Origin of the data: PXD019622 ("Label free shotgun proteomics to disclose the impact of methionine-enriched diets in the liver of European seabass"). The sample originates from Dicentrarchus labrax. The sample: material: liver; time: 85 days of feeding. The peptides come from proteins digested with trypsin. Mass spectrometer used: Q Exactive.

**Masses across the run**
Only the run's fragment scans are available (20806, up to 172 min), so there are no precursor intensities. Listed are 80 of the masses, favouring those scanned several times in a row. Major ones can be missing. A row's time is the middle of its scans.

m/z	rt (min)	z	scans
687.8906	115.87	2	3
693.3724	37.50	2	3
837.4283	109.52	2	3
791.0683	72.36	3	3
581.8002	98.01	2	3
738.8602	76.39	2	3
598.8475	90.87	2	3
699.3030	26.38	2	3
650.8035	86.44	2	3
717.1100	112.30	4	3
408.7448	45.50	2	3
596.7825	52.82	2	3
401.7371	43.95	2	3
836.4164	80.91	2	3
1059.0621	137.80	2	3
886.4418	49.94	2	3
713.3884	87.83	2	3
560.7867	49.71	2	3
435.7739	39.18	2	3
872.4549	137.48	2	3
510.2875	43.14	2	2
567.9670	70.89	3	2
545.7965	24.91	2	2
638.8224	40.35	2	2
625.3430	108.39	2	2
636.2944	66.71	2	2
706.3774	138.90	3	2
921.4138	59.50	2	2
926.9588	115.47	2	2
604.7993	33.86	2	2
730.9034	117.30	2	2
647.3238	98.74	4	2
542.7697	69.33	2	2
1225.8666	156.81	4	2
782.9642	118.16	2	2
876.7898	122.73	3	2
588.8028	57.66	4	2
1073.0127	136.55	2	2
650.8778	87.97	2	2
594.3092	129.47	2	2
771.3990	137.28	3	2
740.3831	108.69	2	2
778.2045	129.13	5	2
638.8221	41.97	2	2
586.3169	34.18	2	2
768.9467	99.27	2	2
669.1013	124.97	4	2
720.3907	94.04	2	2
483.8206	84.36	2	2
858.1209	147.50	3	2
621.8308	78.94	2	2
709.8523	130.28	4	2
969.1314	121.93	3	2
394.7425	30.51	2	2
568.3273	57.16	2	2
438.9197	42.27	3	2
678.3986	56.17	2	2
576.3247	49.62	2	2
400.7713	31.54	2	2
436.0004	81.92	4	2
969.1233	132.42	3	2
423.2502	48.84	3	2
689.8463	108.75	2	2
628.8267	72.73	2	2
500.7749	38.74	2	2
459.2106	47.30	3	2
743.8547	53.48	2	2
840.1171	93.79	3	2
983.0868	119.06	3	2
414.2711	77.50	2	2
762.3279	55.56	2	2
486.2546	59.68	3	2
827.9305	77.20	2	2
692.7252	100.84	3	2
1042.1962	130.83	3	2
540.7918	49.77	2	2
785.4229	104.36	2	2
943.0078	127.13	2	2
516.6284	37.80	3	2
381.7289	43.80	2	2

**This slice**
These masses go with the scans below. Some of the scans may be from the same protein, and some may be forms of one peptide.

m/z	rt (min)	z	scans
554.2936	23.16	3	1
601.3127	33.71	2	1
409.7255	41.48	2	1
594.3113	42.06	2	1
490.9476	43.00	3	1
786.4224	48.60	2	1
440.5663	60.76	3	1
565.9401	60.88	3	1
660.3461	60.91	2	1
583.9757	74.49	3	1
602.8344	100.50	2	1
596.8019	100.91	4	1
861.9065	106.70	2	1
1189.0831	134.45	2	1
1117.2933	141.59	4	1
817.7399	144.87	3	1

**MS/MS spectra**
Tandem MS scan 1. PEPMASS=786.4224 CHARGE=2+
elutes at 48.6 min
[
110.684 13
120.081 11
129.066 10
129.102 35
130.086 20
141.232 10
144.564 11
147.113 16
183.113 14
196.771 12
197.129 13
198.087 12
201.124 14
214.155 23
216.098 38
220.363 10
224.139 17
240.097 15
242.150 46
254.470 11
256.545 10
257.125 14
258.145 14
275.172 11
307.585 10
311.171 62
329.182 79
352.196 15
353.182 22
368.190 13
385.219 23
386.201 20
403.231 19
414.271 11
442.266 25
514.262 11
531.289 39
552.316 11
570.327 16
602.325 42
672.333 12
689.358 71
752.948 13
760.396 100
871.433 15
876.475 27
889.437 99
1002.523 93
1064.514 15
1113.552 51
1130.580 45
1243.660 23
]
Peak labels:
y7: 760.396
y8: 889.437
y9: 1002.523
b3: 329.182
y6: 689.358
b3-H2O: 311.171
y10-NH3: 1113.552
int QL: 242.150
y10: 1130.580
y5: 602.325
y4: 531.289
int SQ: 216.098
y1-H2O: 129.102
b4: 442.266
y11: 1243.660
y3-H2O: 385.219
int QL-CO: 214.155
y1-NH3: 130.086
y3-NH3: 386.201
y3: 403.231
b5: 570.327
y1: 147.113
y8-H2O: 871.433
b2-H2O: 183.113
y2-NH3: 258.145
int QQ: 257.125
b2: 201.124
int SQ-H2O: 198.087
y6-NH3: 672.333
a4: 414.271
y2: 275.172
y4-NH3: 514.262
b5-H2O: 552.316
Plausible peptides:
1. LSQLQLEASAQQQK, 0.99

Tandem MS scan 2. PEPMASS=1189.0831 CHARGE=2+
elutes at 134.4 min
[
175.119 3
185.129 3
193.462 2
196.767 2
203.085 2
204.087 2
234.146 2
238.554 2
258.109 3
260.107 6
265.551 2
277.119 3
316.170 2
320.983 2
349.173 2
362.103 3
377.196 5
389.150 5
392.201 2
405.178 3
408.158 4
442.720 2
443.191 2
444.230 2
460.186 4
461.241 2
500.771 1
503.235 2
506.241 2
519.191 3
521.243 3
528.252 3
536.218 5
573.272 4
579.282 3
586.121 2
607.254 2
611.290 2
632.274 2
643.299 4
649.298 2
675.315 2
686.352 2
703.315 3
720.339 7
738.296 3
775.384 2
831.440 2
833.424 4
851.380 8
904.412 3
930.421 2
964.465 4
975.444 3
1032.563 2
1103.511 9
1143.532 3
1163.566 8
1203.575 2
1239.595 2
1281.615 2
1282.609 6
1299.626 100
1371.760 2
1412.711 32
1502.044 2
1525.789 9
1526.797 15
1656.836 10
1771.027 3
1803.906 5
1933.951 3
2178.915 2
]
Peak labels: -
Plausible peptides: none found

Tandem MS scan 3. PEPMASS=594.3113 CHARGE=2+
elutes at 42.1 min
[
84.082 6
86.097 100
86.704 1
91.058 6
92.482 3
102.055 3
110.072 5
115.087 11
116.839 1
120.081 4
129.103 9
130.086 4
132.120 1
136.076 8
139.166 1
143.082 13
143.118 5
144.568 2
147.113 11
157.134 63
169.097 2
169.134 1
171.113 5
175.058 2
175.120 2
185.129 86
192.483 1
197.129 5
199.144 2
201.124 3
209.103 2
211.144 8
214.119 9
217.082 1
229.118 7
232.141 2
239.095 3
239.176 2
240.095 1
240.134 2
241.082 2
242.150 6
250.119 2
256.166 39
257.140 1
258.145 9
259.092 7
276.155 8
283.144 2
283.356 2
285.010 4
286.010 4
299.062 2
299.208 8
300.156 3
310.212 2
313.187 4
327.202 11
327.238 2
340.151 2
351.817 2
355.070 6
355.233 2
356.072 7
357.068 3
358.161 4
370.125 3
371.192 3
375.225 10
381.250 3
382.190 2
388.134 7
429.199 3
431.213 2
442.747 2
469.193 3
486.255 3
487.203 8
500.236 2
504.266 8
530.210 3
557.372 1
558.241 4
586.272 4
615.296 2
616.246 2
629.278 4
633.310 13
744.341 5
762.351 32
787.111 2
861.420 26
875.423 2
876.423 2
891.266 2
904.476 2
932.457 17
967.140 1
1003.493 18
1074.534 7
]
Peak labels:
imm L/I: 86.097
b2: 185.129
a2: 157.134
b3: 256.166
y6: 762.351
y7: 861.420
y9: 1003.493
y8: 932.457
int AA: 143.082
y5: 633.310
b4: 327.202
y1: 147.113
int AA-CO: 115.087
y3: 375.225
y1-H2O: 129.103
int AAA: 214.119
y2-H2O: 258.145
y4: 504.266
a4: 299.208
int VEEE: 487.203
y2: 276.155
int EE: 259.092
y10: 1074.534
int VE: 229.118
int EEE: 388.134
int AAV: 242.150
imm K-NH3: 84.082
int AV: 171.113
y6-H2O: 744.341
int AV-CO: 143.118
int AAAV: 313.187
int VEE: 358.161
y1-NH3: 130.086
y4-H2O: 486.255
int VE-CO: 201.124
int AAVE: 371.192
int EEE-H2O: 370.125
imm E: 102.055
int AVEE: 429.199
int AVE: 300.156
int EE-H2O: 241.082
y7^2: 431.213
y5-H2O: 615.296
int VEE-H2O: 340.151
Plausible peptides:
1. LAAAVEEEVEK, 0.99

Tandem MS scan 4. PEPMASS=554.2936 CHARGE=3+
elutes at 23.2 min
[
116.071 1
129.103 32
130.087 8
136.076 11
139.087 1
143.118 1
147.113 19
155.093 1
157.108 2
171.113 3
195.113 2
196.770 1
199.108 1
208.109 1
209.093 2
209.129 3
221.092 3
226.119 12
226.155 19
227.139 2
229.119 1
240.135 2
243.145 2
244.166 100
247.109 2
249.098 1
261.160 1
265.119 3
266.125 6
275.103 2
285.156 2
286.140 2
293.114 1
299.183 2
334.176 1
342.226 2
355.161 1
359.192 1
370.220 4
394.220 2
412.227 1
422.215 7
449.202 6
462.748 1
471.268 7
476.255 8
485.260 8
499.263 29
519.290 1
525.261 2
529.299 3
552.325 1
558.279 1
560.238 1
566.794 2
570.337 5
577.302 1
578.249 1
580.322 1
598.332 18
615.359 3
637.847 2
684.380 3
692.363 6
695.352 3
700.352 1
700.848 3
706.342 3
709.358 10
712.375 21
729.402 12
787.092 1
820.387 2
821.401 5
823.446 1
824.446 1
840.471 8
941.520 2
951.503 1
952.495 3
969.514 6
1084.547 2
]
Peak labels:
y2: 244.166
y1-H2O: 129.103
b5: 499.263
b7: 712.375
y1: 147.113
y2-H2O: 226.155
b6: 598.332
imm Y: 136.076
b13^2: 709.358
b8: 840.471
y1-NH3: 130.087
b9^2: 485.260
b9-H2O^2: 476.255
a5: 471.268
b9: 969.514
y6: 692.363
int YGLD: 449.202
a6: 570.337
y7: 821.401
b4: 370.220
a7: 684.380
int EY-CO: 265.119
b7-NH3: 695.352
b13-NH3^2: 700.848
y5: 529.299
int YG: 221.092
b9-NH3: 952.495
int GL: 171.113
b3: 299.183
y2-NH3: 227.139
int NK: 243.145
a9: 941.520
int GLD: 286.140
b10^2: 566.794
a4: 342.226
int EY-H2O: 275.103
b10-NH3^2: 558.279
int YGL: 334.176
b9-H2O: 951.503
int GL-CO: 143.118
y3: 359.192
int EY: 293.114
b8-NH3: 823.446
b13-H2O^2: 700.352
int EV: 229.119
b8-NH3^2: 412.227
b6-H2O: 580.322
Plausible peptides:
1. RAAAEVNKEYGLDPK, 0.99

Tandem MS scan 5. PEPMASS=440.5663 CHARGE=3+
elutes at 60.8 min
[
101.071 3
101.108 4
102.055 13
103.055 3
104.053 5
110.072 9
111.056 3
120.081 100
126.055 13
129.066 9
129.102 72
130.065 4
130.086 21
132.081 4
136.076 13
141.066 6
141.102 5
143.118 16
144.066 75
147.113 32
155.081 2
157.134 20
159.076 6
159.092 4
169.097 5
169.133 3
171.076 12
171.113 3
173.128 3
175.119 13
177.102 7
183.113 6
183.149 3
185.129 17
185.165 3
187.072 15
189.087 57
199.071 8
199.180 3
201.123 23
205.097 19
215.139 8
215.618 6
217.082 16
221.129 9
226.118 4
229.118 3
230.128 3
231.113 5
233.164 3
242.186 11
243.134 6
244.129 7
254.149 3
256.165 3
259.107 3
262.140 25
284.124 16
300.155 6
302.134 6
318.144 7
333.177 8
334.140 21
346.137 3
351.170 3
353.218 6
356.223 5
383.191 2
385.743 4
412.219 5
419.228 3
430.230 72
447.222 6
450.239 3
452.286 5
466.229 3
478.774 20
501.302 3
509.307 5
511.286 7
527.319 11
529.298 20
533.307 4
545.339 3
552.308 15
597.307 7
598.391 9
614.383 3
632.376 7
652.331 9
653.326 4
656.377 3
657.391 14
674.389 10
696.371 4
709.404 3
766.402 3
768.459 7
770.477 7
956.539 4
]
Peak labels:
imm F: 120.081
y1-H2O: 129.102
y4: 430.230
a2: 189.087
y1: 147.113
y2: 262.140
int FGE: 334.140
y1-NH3: 130.086
y5: 529.298
y9^2: 478.774
int FG: 205.097
b2: 217.082
int PAD: 284.124
y10^2: 552.308
int GE: 187.072
y6: 657.391
imm E: 102.055
int LK: 242.186
y3: 333.177
b2-H2O: 199.071
int EL-CO: 215.139
y2-H2O: 244.129
y7: 770.477
int FG-CO: 177.102
y5-H2O: 511.286
int EL: 243.134
y4^2: 215.618
int GE-CO: 159.076
int GEL: 300.155
int FGEL: 447.222
int PA-CO: 141.102
y4-H2O: 412.219
int PA: 169.097
y7^2: 385.743
y9: 956.539
imm K: 101.108
b3-H2O: 346.137
int VPAD: 383.191
Plausible peptides:
1. DTFGELKVPADK, 0.99

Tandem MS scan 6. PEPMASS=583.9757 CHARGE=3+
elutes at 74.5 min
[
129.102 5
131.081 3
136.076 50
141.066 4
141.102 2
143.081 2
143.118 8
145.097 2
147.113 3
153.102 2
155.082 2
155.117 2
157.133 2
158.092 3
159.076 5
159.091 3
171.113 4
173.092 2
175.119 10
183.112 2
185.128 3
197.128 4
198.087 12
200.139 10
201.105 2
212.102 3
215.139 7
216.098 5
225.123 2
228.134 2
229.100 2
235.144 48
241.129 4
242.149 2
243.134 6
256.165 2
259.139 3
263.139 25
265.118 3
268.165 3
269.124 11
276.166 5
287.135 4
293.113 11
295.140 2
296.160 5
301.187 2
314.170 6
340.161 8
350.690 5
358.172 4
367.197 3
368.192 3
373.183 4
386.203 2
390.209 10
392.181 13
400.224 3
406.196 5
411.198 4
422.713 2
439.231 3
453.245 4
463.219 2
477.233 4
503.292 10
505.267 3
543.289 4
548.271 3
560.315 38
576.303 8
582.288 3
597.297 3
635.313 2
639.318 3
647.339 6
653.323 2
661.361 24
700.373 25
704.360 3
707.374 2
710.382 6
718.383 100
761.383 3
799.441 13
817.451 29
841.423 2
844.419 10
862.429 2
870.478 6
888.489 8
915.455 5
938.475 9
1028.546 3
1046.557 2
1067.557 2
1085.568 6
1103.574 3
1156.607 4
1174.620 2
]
Peak labels:
y7: 718.383
imm Y: 136.076
a2: 235.144
y5: 560.315
y8: 817.451
b2: 263.139
y7-H2O: 700.373
y6: 661.361
y8-H2O: 799.441
b3: 392.181
int NT-H2O: 198.087
int YE: 293.113
y1: 175.119
y4: 503.292
int LN-CO: 200.139
y3: 390.209
b9-H2O: 844.419
y9: 888.489
int AV-CO: 143.118
b5: 576.303
int EL-CO: 215.139
int EL: 243.134
y9-H2O: 870.478
b6: 647.339
y12-H2O: 1085.568
int ELA: 314.170
int YEL: 406.196
b10-H2O: 915.455
int NT: 216.098
y7-H2O^2: 350.690
int ELA-H2O: 296.160
int GT: 159.076
y2: 276.166
int AV: 171.113
int AGGT: 287.135
y3-NH3: 373.183
y5-NH3: 543.289
int YELA: 477.233
int GT-H2O: 141.066
y13-H2O: 1156.607
int YE-CO: 265.118
y8-H2O^2: 400.224
int LA: 185.128
y12: 1103.574
int GT-CO: 131.081
y1-NH3: 158.092
y2-NH3: 259.139
b4: 505.267
y11-H2O: 1028.546
b7: 704.360
b8: 761.383
int TA: 173.092
int TGLN: 386.203
int TA-CO: 145.097
b9: 862.429
int EL-H2O: 225.123
int LAA: 256.165
int LA-CO: 157.133
int AA: 143.081
y11: 1046.557
int LN: 228.134
int TA-H2O: 155.082
y13: 1174.620
Plausible peptides:
1. VYELAAGGTAVGTGLNTR, 0.99

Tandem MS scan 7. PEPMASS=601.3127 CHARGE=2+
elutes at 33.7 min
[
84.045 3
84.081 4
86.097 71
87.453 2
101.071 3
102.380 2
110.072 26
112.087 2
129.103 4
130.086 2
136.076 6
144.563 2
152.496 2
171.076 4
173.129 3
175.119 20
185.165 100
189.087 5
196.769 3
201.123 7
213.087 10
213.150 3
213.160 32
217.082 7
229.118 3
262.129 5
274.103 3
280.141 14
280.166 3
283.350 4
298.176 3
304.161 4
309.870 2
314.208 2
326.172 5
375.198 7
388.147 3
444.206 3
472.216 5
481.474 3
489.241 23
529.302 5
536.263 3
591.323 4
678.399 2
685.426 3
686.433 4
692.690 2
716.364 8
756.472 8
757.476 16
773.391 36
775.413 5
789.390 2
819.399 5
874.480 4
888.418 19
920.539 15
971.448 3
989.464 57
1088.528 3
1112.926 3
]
Peak labels:
a2: 185.165
imm L/I: 86.097
y9: 989.464
y7: 773.391
b2: 213.160
y4: 489.241
y1: 175.119
y8: 888.418
y6: 716.364
int TD: 217.082
y3: 375.198
int VT: 201.123
int TD-CO: 189.087
y4-NH3: 472.216
y2: 304.161
int TDG: 274.103
y10: 1088.528
int TDGN: 388.147
y10-NH3^2: 536.263
int VT-CO: 173.129
imm E-H2O: 84.045
y9-H2O: 971.448
b3: 314.208
imm R-NH3: 112.087
Plausible peptides:
1. LVTDGNINAER, 0.99

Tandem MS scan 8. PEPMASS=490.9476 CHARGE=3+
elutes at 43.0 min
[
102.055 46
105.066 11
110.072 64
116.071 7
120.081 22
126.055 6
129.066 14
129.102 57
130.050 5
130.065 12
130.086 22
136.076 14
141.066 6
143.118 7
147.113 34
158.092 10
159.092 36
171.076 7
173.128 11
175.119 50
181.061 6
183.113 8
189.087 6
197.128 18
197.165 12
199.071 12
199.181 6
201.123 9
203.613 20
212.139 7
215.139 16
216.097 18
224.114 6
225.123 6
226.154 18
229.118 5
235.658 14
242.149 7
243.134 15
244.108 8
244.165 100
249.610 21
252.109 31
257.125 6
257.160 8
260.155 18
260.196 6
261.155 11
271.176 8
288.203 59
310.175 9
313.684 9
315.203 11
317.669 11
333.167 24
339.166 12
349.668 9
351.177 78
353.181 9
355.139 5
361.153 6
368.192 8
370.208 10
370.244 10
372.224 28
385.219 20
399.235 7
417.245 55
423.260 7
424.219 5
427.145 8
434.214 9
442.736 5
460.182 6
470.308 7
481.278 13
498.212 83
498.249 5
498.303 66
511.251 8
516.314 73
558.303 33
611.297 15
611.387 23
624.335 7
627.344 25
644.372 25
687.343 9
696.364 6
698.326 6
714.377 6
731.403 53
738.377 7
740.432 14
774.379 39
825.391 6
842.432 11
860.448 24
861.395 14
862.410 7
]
Peak labels:
y4: 516.314
b4: 498.303
y2: 288.203
y3: 417.245
y6: 731.403
y1: 175.119
imm E: 102.055
y5-NH3: 627.344
y5: 644.372
y7: 860.448
b5: 611.387
b2-H2O^2: 120.081
b3: 385.219
b6: 740.432
b4-NH3: 481.278
y7-H2O: 842.432
int QQI: 370.208
y1-NH3: 158.092
y5-H2O^2: 313.684
b3-NH3: 368.192
b2: 257.160
y2-NH3: 271.176
a4: 470.308
y3-H2O: 399.235
y6-NH3: 714.377
Plausible peptides:
1. KQQILESQVELR, 0.99
Likely interfering peptide: HNVM(+15.99)ISSEWGAPK, charge 3, m/z 491.24; its peaks: y1 147.113, y2 244.165, b2 252.109, y3 315.203, b3 351.177, y4 372.224, b4 498.212, y5 558.303, b5 611.297, y6 687.343, b6 698.326, y7 774.379

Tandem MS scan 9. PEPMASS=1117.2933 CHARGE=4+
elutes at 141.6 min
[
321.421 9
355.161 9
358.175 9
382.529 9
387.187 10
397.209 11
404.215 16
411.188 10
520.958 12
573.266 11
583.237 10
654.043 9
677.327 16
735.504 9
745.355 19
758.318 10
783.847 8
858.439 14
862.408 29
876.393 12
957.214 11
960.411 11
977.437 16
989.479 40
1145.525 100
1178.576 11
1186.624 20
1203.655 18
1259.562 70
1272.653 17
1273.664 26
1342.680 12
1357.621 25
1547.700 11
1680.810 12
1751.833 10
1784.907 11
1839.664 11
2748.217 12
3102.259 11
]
Peak labels: -
Plausible peptides: none found

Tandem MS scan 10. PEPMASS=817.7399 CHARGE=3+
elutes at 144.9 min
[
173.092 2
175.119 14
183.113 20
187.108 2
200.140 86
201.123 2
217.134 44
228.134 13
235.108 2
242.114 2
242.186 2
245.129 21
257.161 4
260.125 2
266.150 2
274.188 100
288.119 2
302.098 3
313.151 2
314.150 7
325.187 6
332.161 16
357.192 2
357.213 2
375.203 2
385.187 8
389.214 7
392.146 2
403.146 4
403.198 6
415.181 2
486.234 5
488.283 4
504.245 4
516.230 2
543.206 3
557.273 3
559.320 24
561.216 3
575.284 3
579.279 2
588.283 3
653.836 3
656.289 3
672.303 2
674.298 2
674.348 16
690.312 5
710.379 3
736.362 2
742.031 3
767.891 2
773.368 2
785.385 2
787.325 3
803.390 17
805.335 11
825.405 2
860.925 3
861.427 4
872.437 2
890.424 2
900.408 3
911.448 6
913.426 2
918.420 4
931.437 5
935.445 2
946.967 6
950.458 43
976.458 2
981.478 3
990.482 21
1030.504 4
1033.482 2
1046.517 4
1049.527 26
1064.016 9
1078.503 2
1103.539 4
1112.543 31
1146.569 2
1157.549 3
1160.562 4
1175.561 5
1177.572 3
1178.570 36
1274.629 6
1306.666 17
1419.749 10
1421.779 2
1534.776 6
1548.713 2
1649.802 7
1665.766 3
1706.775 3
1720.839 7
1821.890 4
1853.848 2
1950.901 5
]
Peak labels:
y2: 274.188
a2: 200.140
int PF-CO: 217.134
y8: 950.458
y10: 1178.570
y20^2: 1112.543
y9: 1049.527
y5: 559.320
y18^2: 990.482
int PF: 245.129
y7: 803.390
y11: 1306.666
y6: 674.348
int PFS: 332.161
y1: 175.119
b2: 228.134
y12: 1419.749
y19^2: 1064.016
int PFS-H2O: 314.150
y3: 389.214
y15: 1720.839
y14: 1649.802
y13: 1534.776
y16^2: 911.448
b3: 325.187
int PFSA: 403.198
y4: 488.283
y16: 1821.890
y20-H2O^2: 1103.539
y10-H2O: 1160.562
int PFSAT: 504.245
y15^2 isotope: 861.427
y2-NH3: 257.161
int TADD: 403.146
y15^2: 860.925
b9-NH3: 900.408
int ADD: 302.098
y11^2: 653.836
y18-H2O^2: 981.478
y20^3: 742.031
y12^2: 710.379
int PFSATA: 575.284
int LK: 242.186
y14^2: 825.405
int AT: 173.092
int FS: 235.108
int SAT: 260.125
int SAT-H2O: 242.114
int FED: 392.146
int TAD: 288.119
int DLK: 357.213
b8-NH3: 785.385
int ADDL: 415.181
y13^2: 767.891
Plausible peptides:
1. NLPFSATADDLKEVFEDAVDVR, 0.99

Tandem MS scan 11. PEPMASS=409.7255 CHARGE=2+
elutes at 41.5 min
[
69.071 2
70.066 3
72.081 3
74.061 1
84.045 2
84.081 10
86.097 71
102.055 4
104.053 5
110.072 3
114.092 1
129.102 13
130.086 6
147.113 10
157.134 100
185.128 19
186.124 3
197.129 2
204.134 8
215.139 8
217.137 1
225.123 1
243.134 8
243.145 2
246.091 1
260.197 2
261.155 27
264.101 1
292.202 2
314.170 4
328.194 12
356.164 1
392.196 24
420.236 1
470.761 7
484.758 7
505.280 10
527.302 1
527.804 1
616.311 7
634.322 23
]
Peak labels:
a2: 157.134
imm L/I: 86.097
y3: 261.155
y4: 392.196
y6: 634.322
b2: 185.128
y1-H2O: 129.102
y5: 505.280
y1: 147.113
imm K-NH3: 84.081
int IE-CO: 215.139
y2: 204.134
int IE: 243.134
y6-H2O: 616.311
y1-NH3: 130.086
imm M: 104.053
b3: 314.170
imm E: 102.055
y2-H2O: 186.124
imm E-H2O: 84.045
y3-H2O: 243.145
int IE-H2O: 225.123
int MGG: 246.091
Plausible peptides:
1. AIEIMGGK, 0.99

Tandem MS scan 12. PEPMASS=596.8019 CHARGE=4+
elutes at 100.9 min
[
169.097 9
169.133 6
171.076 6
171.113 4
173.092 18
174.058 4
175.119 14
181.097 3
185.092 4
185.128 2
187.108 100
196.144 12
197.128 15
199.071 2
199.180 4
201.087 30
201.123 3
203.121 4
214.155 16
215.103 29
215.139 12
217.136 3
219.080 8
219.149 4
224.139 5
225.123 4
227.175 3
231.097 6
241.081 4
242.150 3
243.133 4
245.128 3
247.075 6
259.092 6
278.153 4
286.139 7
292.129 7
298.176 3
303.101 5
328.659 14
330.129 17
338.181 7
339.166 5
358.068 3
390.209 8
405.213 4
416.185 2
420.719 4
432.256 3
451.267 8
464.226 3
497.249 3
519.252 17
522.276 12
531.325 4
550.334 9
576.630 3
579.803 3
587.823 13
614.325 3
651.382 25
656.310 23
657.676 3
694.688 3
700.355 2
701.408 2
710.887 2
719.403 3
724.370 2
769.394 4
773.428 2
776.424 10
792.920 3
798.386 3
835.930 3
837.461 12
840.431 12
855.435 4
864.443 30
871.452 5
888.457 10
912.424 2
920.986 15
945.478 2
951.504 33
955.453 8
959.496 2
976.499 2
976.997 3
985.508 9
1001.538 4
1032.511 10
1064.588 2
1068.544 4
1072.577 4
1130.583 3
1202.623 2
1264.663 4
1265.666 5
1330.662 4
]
Peak labels:
a2: 187.108
y15^2: 864.443
int AE: 201.087
b2: 215.103
y5: 656.310
int AE-CO: 173.092
int AEE: 330.129
y4: 519.252
y16^2: 920.986
int PV: 197.128
y5^2: 328.659
y1: 175.119
y7: 840.431
int EI-CO: 215.139
y17^2: 985.508
y3: 390.209
y8: 955.453
b3: 286.139
int PV-CO: 169.133
int EE-CO: 231.097
int EE: 259.092
y11 isotope: 1265.666
int VA: 171.113
y11: 1264.663
int EE-H2O: 241.081
int EI: 243.133
int EI-H2O: 225.123
y7^2: 420.719
y6: 769.394
y9: 1068.544
y15-H2O^2: 855.435
y17-NH3^2: 976.997
y15^3: 576.630
int GSYR: 464.226
y14^2: 835.930
y16^3: 614.325
int AL: 185.128
y17-H2O^2: 976.499
y12^2: 710.887
y18^3: 700.355
Plausible peptides:
1. DVAEEIGSYRPVIDALHEQSR, 0.99
Likely interfering peptide: QINWTVLYR, charge 2, m/z 596.83; its peaks: b2 242.150, y2 338.181, y3 451.267, y4 550.334, y5 651.382, y6 837.461, y7 951.504, y8 1064.588

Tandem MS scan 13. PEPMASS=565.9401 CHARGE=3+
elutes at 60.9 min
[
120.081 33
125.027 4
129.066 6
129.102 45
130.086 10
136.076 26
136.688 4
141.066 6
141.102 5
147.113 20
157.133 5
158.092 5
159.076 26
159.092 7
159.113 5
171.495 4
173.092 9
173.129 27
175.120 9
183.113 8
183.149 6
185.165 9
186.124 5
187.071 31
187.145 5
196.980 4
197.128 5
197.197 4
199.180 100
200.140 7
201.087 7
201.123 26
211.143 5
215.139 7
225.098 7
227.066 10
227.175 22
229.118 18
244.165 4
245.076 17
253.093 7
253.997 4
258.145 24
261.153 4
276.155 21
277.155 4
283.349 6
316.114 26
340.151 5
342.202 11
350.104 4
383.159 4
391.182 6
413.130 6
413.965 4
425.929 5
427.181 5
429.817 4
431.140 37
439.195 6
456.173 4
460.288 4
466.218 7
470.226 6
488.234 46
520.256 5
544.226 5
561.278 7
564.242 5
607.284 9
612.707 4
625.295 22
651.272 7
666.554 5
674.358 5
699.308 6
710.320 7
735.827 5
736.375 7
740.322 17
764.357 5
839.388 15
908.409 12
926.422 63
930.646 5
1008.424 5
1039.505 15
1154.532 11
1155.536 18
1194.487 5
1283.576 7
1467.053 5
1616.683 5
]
Peak labels:
a2: 199.180
y8: 926.422
y4: 488.234
y1-H2O: 129.102
int DAED: 431.140
int DA: 187.071
int IS-CO: 173.129
int IS: 201.123
int DA-CO: 159.076
int DAE: 316.114
y2-H2O: 258.145
b2: 227.175
y5: 625.295
y2: 276.155
y1: 147.113
int LD: 229.118
y6: 740.322
int ED: 245.076
y7: 839.388
y9: 1039.505
y8-H2O: 908.409
y10: 1154.532
b3: 342.202
y1-NH3: 130.086
int ED-H2O: 227.066
y5-H2O: 607.284
int AE-CO: 173.092
int IS-H2O: 183.113
int DH-CO: 225.098
int AE: 201.087
y11: 1283.576
int DH: 253.093
y4-H2O: 470.226
int SVDH: 439.195
y3: 391.182
y9^2: 520.256
Plausible peptides:
1. LLDAEDISVDHPDEK, 0.99

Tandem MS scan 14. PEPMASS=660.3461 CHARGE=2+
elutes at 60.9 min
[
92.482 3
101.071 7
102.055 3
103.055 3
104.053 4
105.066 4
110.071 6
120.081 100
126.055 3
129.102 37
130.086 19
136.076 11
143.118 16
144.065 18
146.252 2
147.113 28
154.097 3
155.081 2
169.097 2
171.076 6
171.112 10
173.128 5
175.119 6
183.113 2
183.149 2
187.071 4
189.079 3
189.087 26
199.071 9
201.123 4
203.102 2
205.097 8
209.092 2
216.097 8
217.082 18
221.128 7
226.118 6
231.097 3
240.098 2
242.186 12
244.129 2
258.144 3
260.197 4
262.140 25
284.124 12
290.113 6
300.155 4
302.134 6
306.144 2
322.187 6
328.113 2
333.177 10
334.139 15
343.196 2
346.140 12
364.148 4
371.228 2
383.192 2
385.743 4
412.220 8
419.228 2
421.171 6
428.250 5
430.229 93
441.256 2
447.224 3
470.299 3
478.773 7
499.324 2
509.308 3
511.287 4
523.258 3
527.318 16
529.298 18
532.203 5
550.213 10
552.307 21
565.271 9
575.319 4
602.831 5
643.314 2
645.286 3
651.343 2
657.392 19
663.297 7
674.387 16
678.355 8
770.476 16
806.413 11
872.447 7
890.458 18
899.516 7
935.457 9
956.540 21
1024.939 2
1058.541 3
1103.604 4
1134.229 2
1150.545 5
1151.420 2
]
The same neutral mass as scan 5, in a different charge state and at about the same time. Recurring here: that scan's y4, y5, y6, y7, y7^2, y9, y9^2 and y10^2.
Peak labels:
imm F: 120.081
y4: 430.229
y1-H2O: 129.102
y1: 147.113
a2: 189.087
y2: 262.140
y10^2: 552.307
y9: 956.540
y1-NH3: 130.086
y6: 657.392
y5: 529.298
b2: 217.082
b8: 890.458
y7: 770.476
int FGE: 334.139
int LK: 242.186
int PAD: 284.124
b3-H2O: 346.140
y3: 333.177
b5: 550.213
b2-H2O: 199.071
int FG: 205.097
y4-H2O: 412.220
b8-H2O: 872.447
y8: 899.516
y9^2: 478.773
b6: 663.297
b4: 421.171
b5-H2O: 532.203
y11^2: 602.831
int GELK: 428.250
y5-H2O: 511.287
y10: 1103.604
int GE: 187.071
int GEL: 300.155
b3: 364.148
y7^2: 385.743
b6-H2O: 645.286
imm E: 102.055
int ELKV: 470.299
b10: 1058.541
int FGEL: 447.224
int VPAD: 383.192
int ELK: 371.228
int TFG: 306.144
precursor-H2O^2: 651.343
int PA: 169.097
y8-H2O^2: 441.256
y2-H2O: 244.129
Plausible peptides:
1. DTFGELKVPADK, 0.99
Likely interfering peptide: GISQEQLNEFR, charge 2, m/z 660.83; its peaks: b2 171.112, y1 175.119, b3 258.144, y2 322.187, y4 565.271, y5 678.355, y6 806.413, y7 935.457, y9 1150.545

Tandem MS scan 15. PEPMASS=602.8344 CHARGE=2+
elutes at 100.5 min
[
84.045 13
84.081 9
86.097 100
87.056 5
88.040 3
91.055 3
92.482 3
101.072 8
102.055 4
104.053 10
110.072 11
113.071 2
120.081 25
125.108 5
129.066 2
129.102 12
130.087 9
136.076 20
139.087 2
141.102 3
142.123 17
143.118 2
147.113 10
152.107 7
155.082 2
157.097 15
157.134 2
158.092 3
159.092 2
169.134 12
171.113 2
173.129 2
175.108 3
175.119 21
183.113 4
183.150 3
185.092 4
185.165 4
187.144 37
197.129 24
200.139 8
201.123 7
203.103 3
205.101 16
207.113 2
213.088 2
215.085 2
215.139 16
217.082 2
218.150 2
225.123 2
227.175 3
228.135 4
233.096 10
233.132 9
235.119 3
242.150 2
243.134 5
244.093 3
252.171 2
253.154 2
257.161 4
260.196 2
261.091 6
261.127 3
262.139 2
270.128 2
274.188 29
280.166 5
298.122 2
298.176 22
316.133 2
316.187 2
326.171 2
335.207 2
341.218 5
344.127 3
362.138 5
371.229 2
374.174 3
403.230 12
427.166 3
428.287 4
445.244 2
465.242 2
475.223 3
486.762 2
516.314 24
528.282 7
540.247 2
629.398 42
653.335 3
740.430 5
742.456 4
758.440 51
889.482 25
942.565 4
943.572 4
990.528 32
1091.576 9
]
Peak labels:
imm L/I: 86.097
y6: 758.440
y5: 629.398
a2: 187.144
y8: 990.528
y2: 274.188
y7: 889.482
b2-H2O: 197.129
y4: 516.314
b3-H2O: 298.176
y1: 175.119
int TM-CO: 205.101
b2: 215.139
imm E-H2O: 84.045
y3: 403.230
imm M: 104.053
int TM: 233.096
y9: 1091.576
int ME: 261.091
y6-H2O: 740.430
int EL: 243.134
int TME: 362.138
int TT-H2O: 185.092
imm E: 102.055
y2-NH3: 257.161
int MEL: 374.174
int TME-H2O: 344.127
int TT: 203.103
y1-NH3: 158.092
int TMEL: 475.223
int TT-CO: 175.108
int LL: 227.175
b3: 316.187
y8-H2O^2: 486.762
int TM-H2O: 215.085
int EL-H2O: 225.123
y7^2: 445.244
Plausible peptides:
1. LTTMELLEVR, 0.99

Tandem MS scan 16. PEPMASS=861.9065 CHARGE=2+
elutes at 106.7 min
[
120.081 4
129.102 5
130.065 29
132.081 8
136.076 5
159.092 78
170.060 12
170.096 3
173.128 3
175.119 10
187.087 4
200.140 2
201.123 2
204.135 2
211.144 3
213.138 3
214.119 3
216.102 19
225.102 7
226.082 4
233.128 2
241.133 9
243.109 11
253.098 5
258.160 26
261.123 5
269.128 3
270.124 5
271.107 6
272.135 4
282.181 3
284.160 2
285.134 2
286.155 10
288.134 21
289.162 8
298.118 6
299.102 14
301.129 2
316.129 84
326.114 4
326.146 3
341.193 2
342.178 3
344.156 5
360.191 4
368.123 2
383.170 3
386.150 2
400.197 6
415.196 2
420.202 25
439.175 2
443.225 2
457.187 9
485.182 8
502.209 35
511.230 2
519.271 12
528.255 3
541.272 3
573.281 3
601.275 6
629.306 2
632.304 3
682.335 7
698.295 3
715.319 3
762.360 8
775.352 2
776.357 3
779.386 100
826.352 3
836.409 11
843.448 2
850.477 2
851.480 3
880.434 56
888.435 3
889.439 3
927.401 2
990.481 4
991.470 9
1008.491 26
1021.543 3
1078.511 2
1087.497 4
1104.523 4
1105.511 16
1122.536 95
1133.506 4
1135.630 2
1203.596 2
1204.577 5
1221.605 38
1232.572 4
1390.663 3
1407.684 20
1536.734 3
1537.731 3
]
Peak labels:
y6: 779.386
y9: 1122.536
b2: 316.129
imm W: 159.092
y7: 880.434
y10: 1221.605
b3: 502.209
int WV-CO: 258.160
y8: 1008.491
y3: 420.202
a2: 288.134
y11: 1407.684
y9-NH3: 1105.511
y4: 519.271
int NQ: 243.109
int WV: 286.155
y1: 175.119
y8-NH3: 991.470
y6-NH3: 762.360
y2: 289.162
y5: 682.335
b2-H2O: 298.118
b4: 601.275
int WVN: 400.197
y10-NH3: 1204.577
int NQT: 344.156
int PY: 261.123
imm Y: 136.076
y8-H2O: 990.481
y9-H2O: 1104.523
int PYV: 360.191
y2-NH3: 272.135
int VNQ: 342.178
y12 isotope: 1537.731
b6-NH3: 826.352
b5-NH3: 698.295
a4: 573.281
int NQT-H2O: 326.146
y11-NH3: 1390.663
b5: 715.319
int WVNQ: 528.255
int VN: 214.119
y12: 1536.734
b7-NH3: 927.401
int PY-CO: 233.128
int VNQT: 443.225
int EWV: 415.196
y10-H2O: 1203.596
Plausible peptides:
1. WEWVNQTPYVMNR, 0.99
Likely interfering peptide: HFATFGNLSTNAAILGNPLVAEHGK, charge 3, m/z 860.45; its peaks: y2 204.135, b2 285.134, y3 341.193, y5 541.272, b7 775.352, y8 850.477, b8 888.435, y10 1021.543

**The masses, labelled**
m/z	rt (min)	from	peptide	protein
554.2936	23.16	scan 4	RAAAEVNKEYGLDPK	Fumarate hydratase, mitochondrial (A0A8P4K5Y6)
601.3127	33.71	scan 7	LVTDGNINAER	Spectrin beta chain (A0A8C4NTF0)
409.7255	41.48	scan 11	AIEIMGGK	Fumarate hydratase, mitochondrial (A0A8P4K5Y6)
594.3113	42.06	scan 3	LAAAVEEEVEK	S100 calcium binding protein U (A0A8C4GSZ8)
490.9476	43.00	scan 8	KQQILESQVELR	Spectrin beta chain (A0A8C4NTF0)
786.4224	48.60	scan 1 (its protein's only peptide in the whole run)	LSQLQLEASAQQQK	fkbp15b (rests on one peptide)
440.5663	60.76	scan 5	DTFGELKVPADK	Fumarate hydratase, mitochondrial (A0A8P4K5Y6)
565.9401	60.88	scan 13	LLDAEDISVDHPDEK	Spectrin beta chain (A0A8C4NTF0)
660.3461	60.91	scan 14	DTFGELKVPADK	Fumarate hydratase, mitochondrial (A0A8P4K5Y6)
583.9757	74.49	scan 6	VYELAAGGTAVGTGLNTR	Fumarate hydratase, mitochondrial (A0A8P4K5Y6)
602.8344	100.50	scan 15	LTTMELLEVR	Spectrin beta chain (A0A8C4NTF0)
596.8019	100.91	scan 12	DVAEEIGSYRPVIDALHEQSR	Spectrin beta chain (A0A8C4NTF0)
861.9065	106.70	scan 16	WEWVNQTPYVMNR	C-type lectin domain-containing protein (A0A8P4KMY6)
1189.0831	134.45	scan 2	unassigned	-
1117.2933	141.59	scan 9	unassigned	-
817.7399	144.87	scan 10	NLPFSATADDLKEVFEDAVDVR	ncl

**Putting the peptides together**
- Scans 4, 5, 6, 11 and 14: 4 peptides of Fumarate hydratase, mitochondrial (fh, A0A8P4K5Y6). These scans cover residues 44-55, 90-104, 150-157 and 258-275 of its 499 residues.
- Scans 7, 8, 12, 13 and 15: 5 peptides of Spectrin beta chain (LOC127373463, A0A8C4NTF0). These scans cover residues 250-264, 788-808, 1235-1245, 1421-1432 and 2083-2092 of its 2348 residues.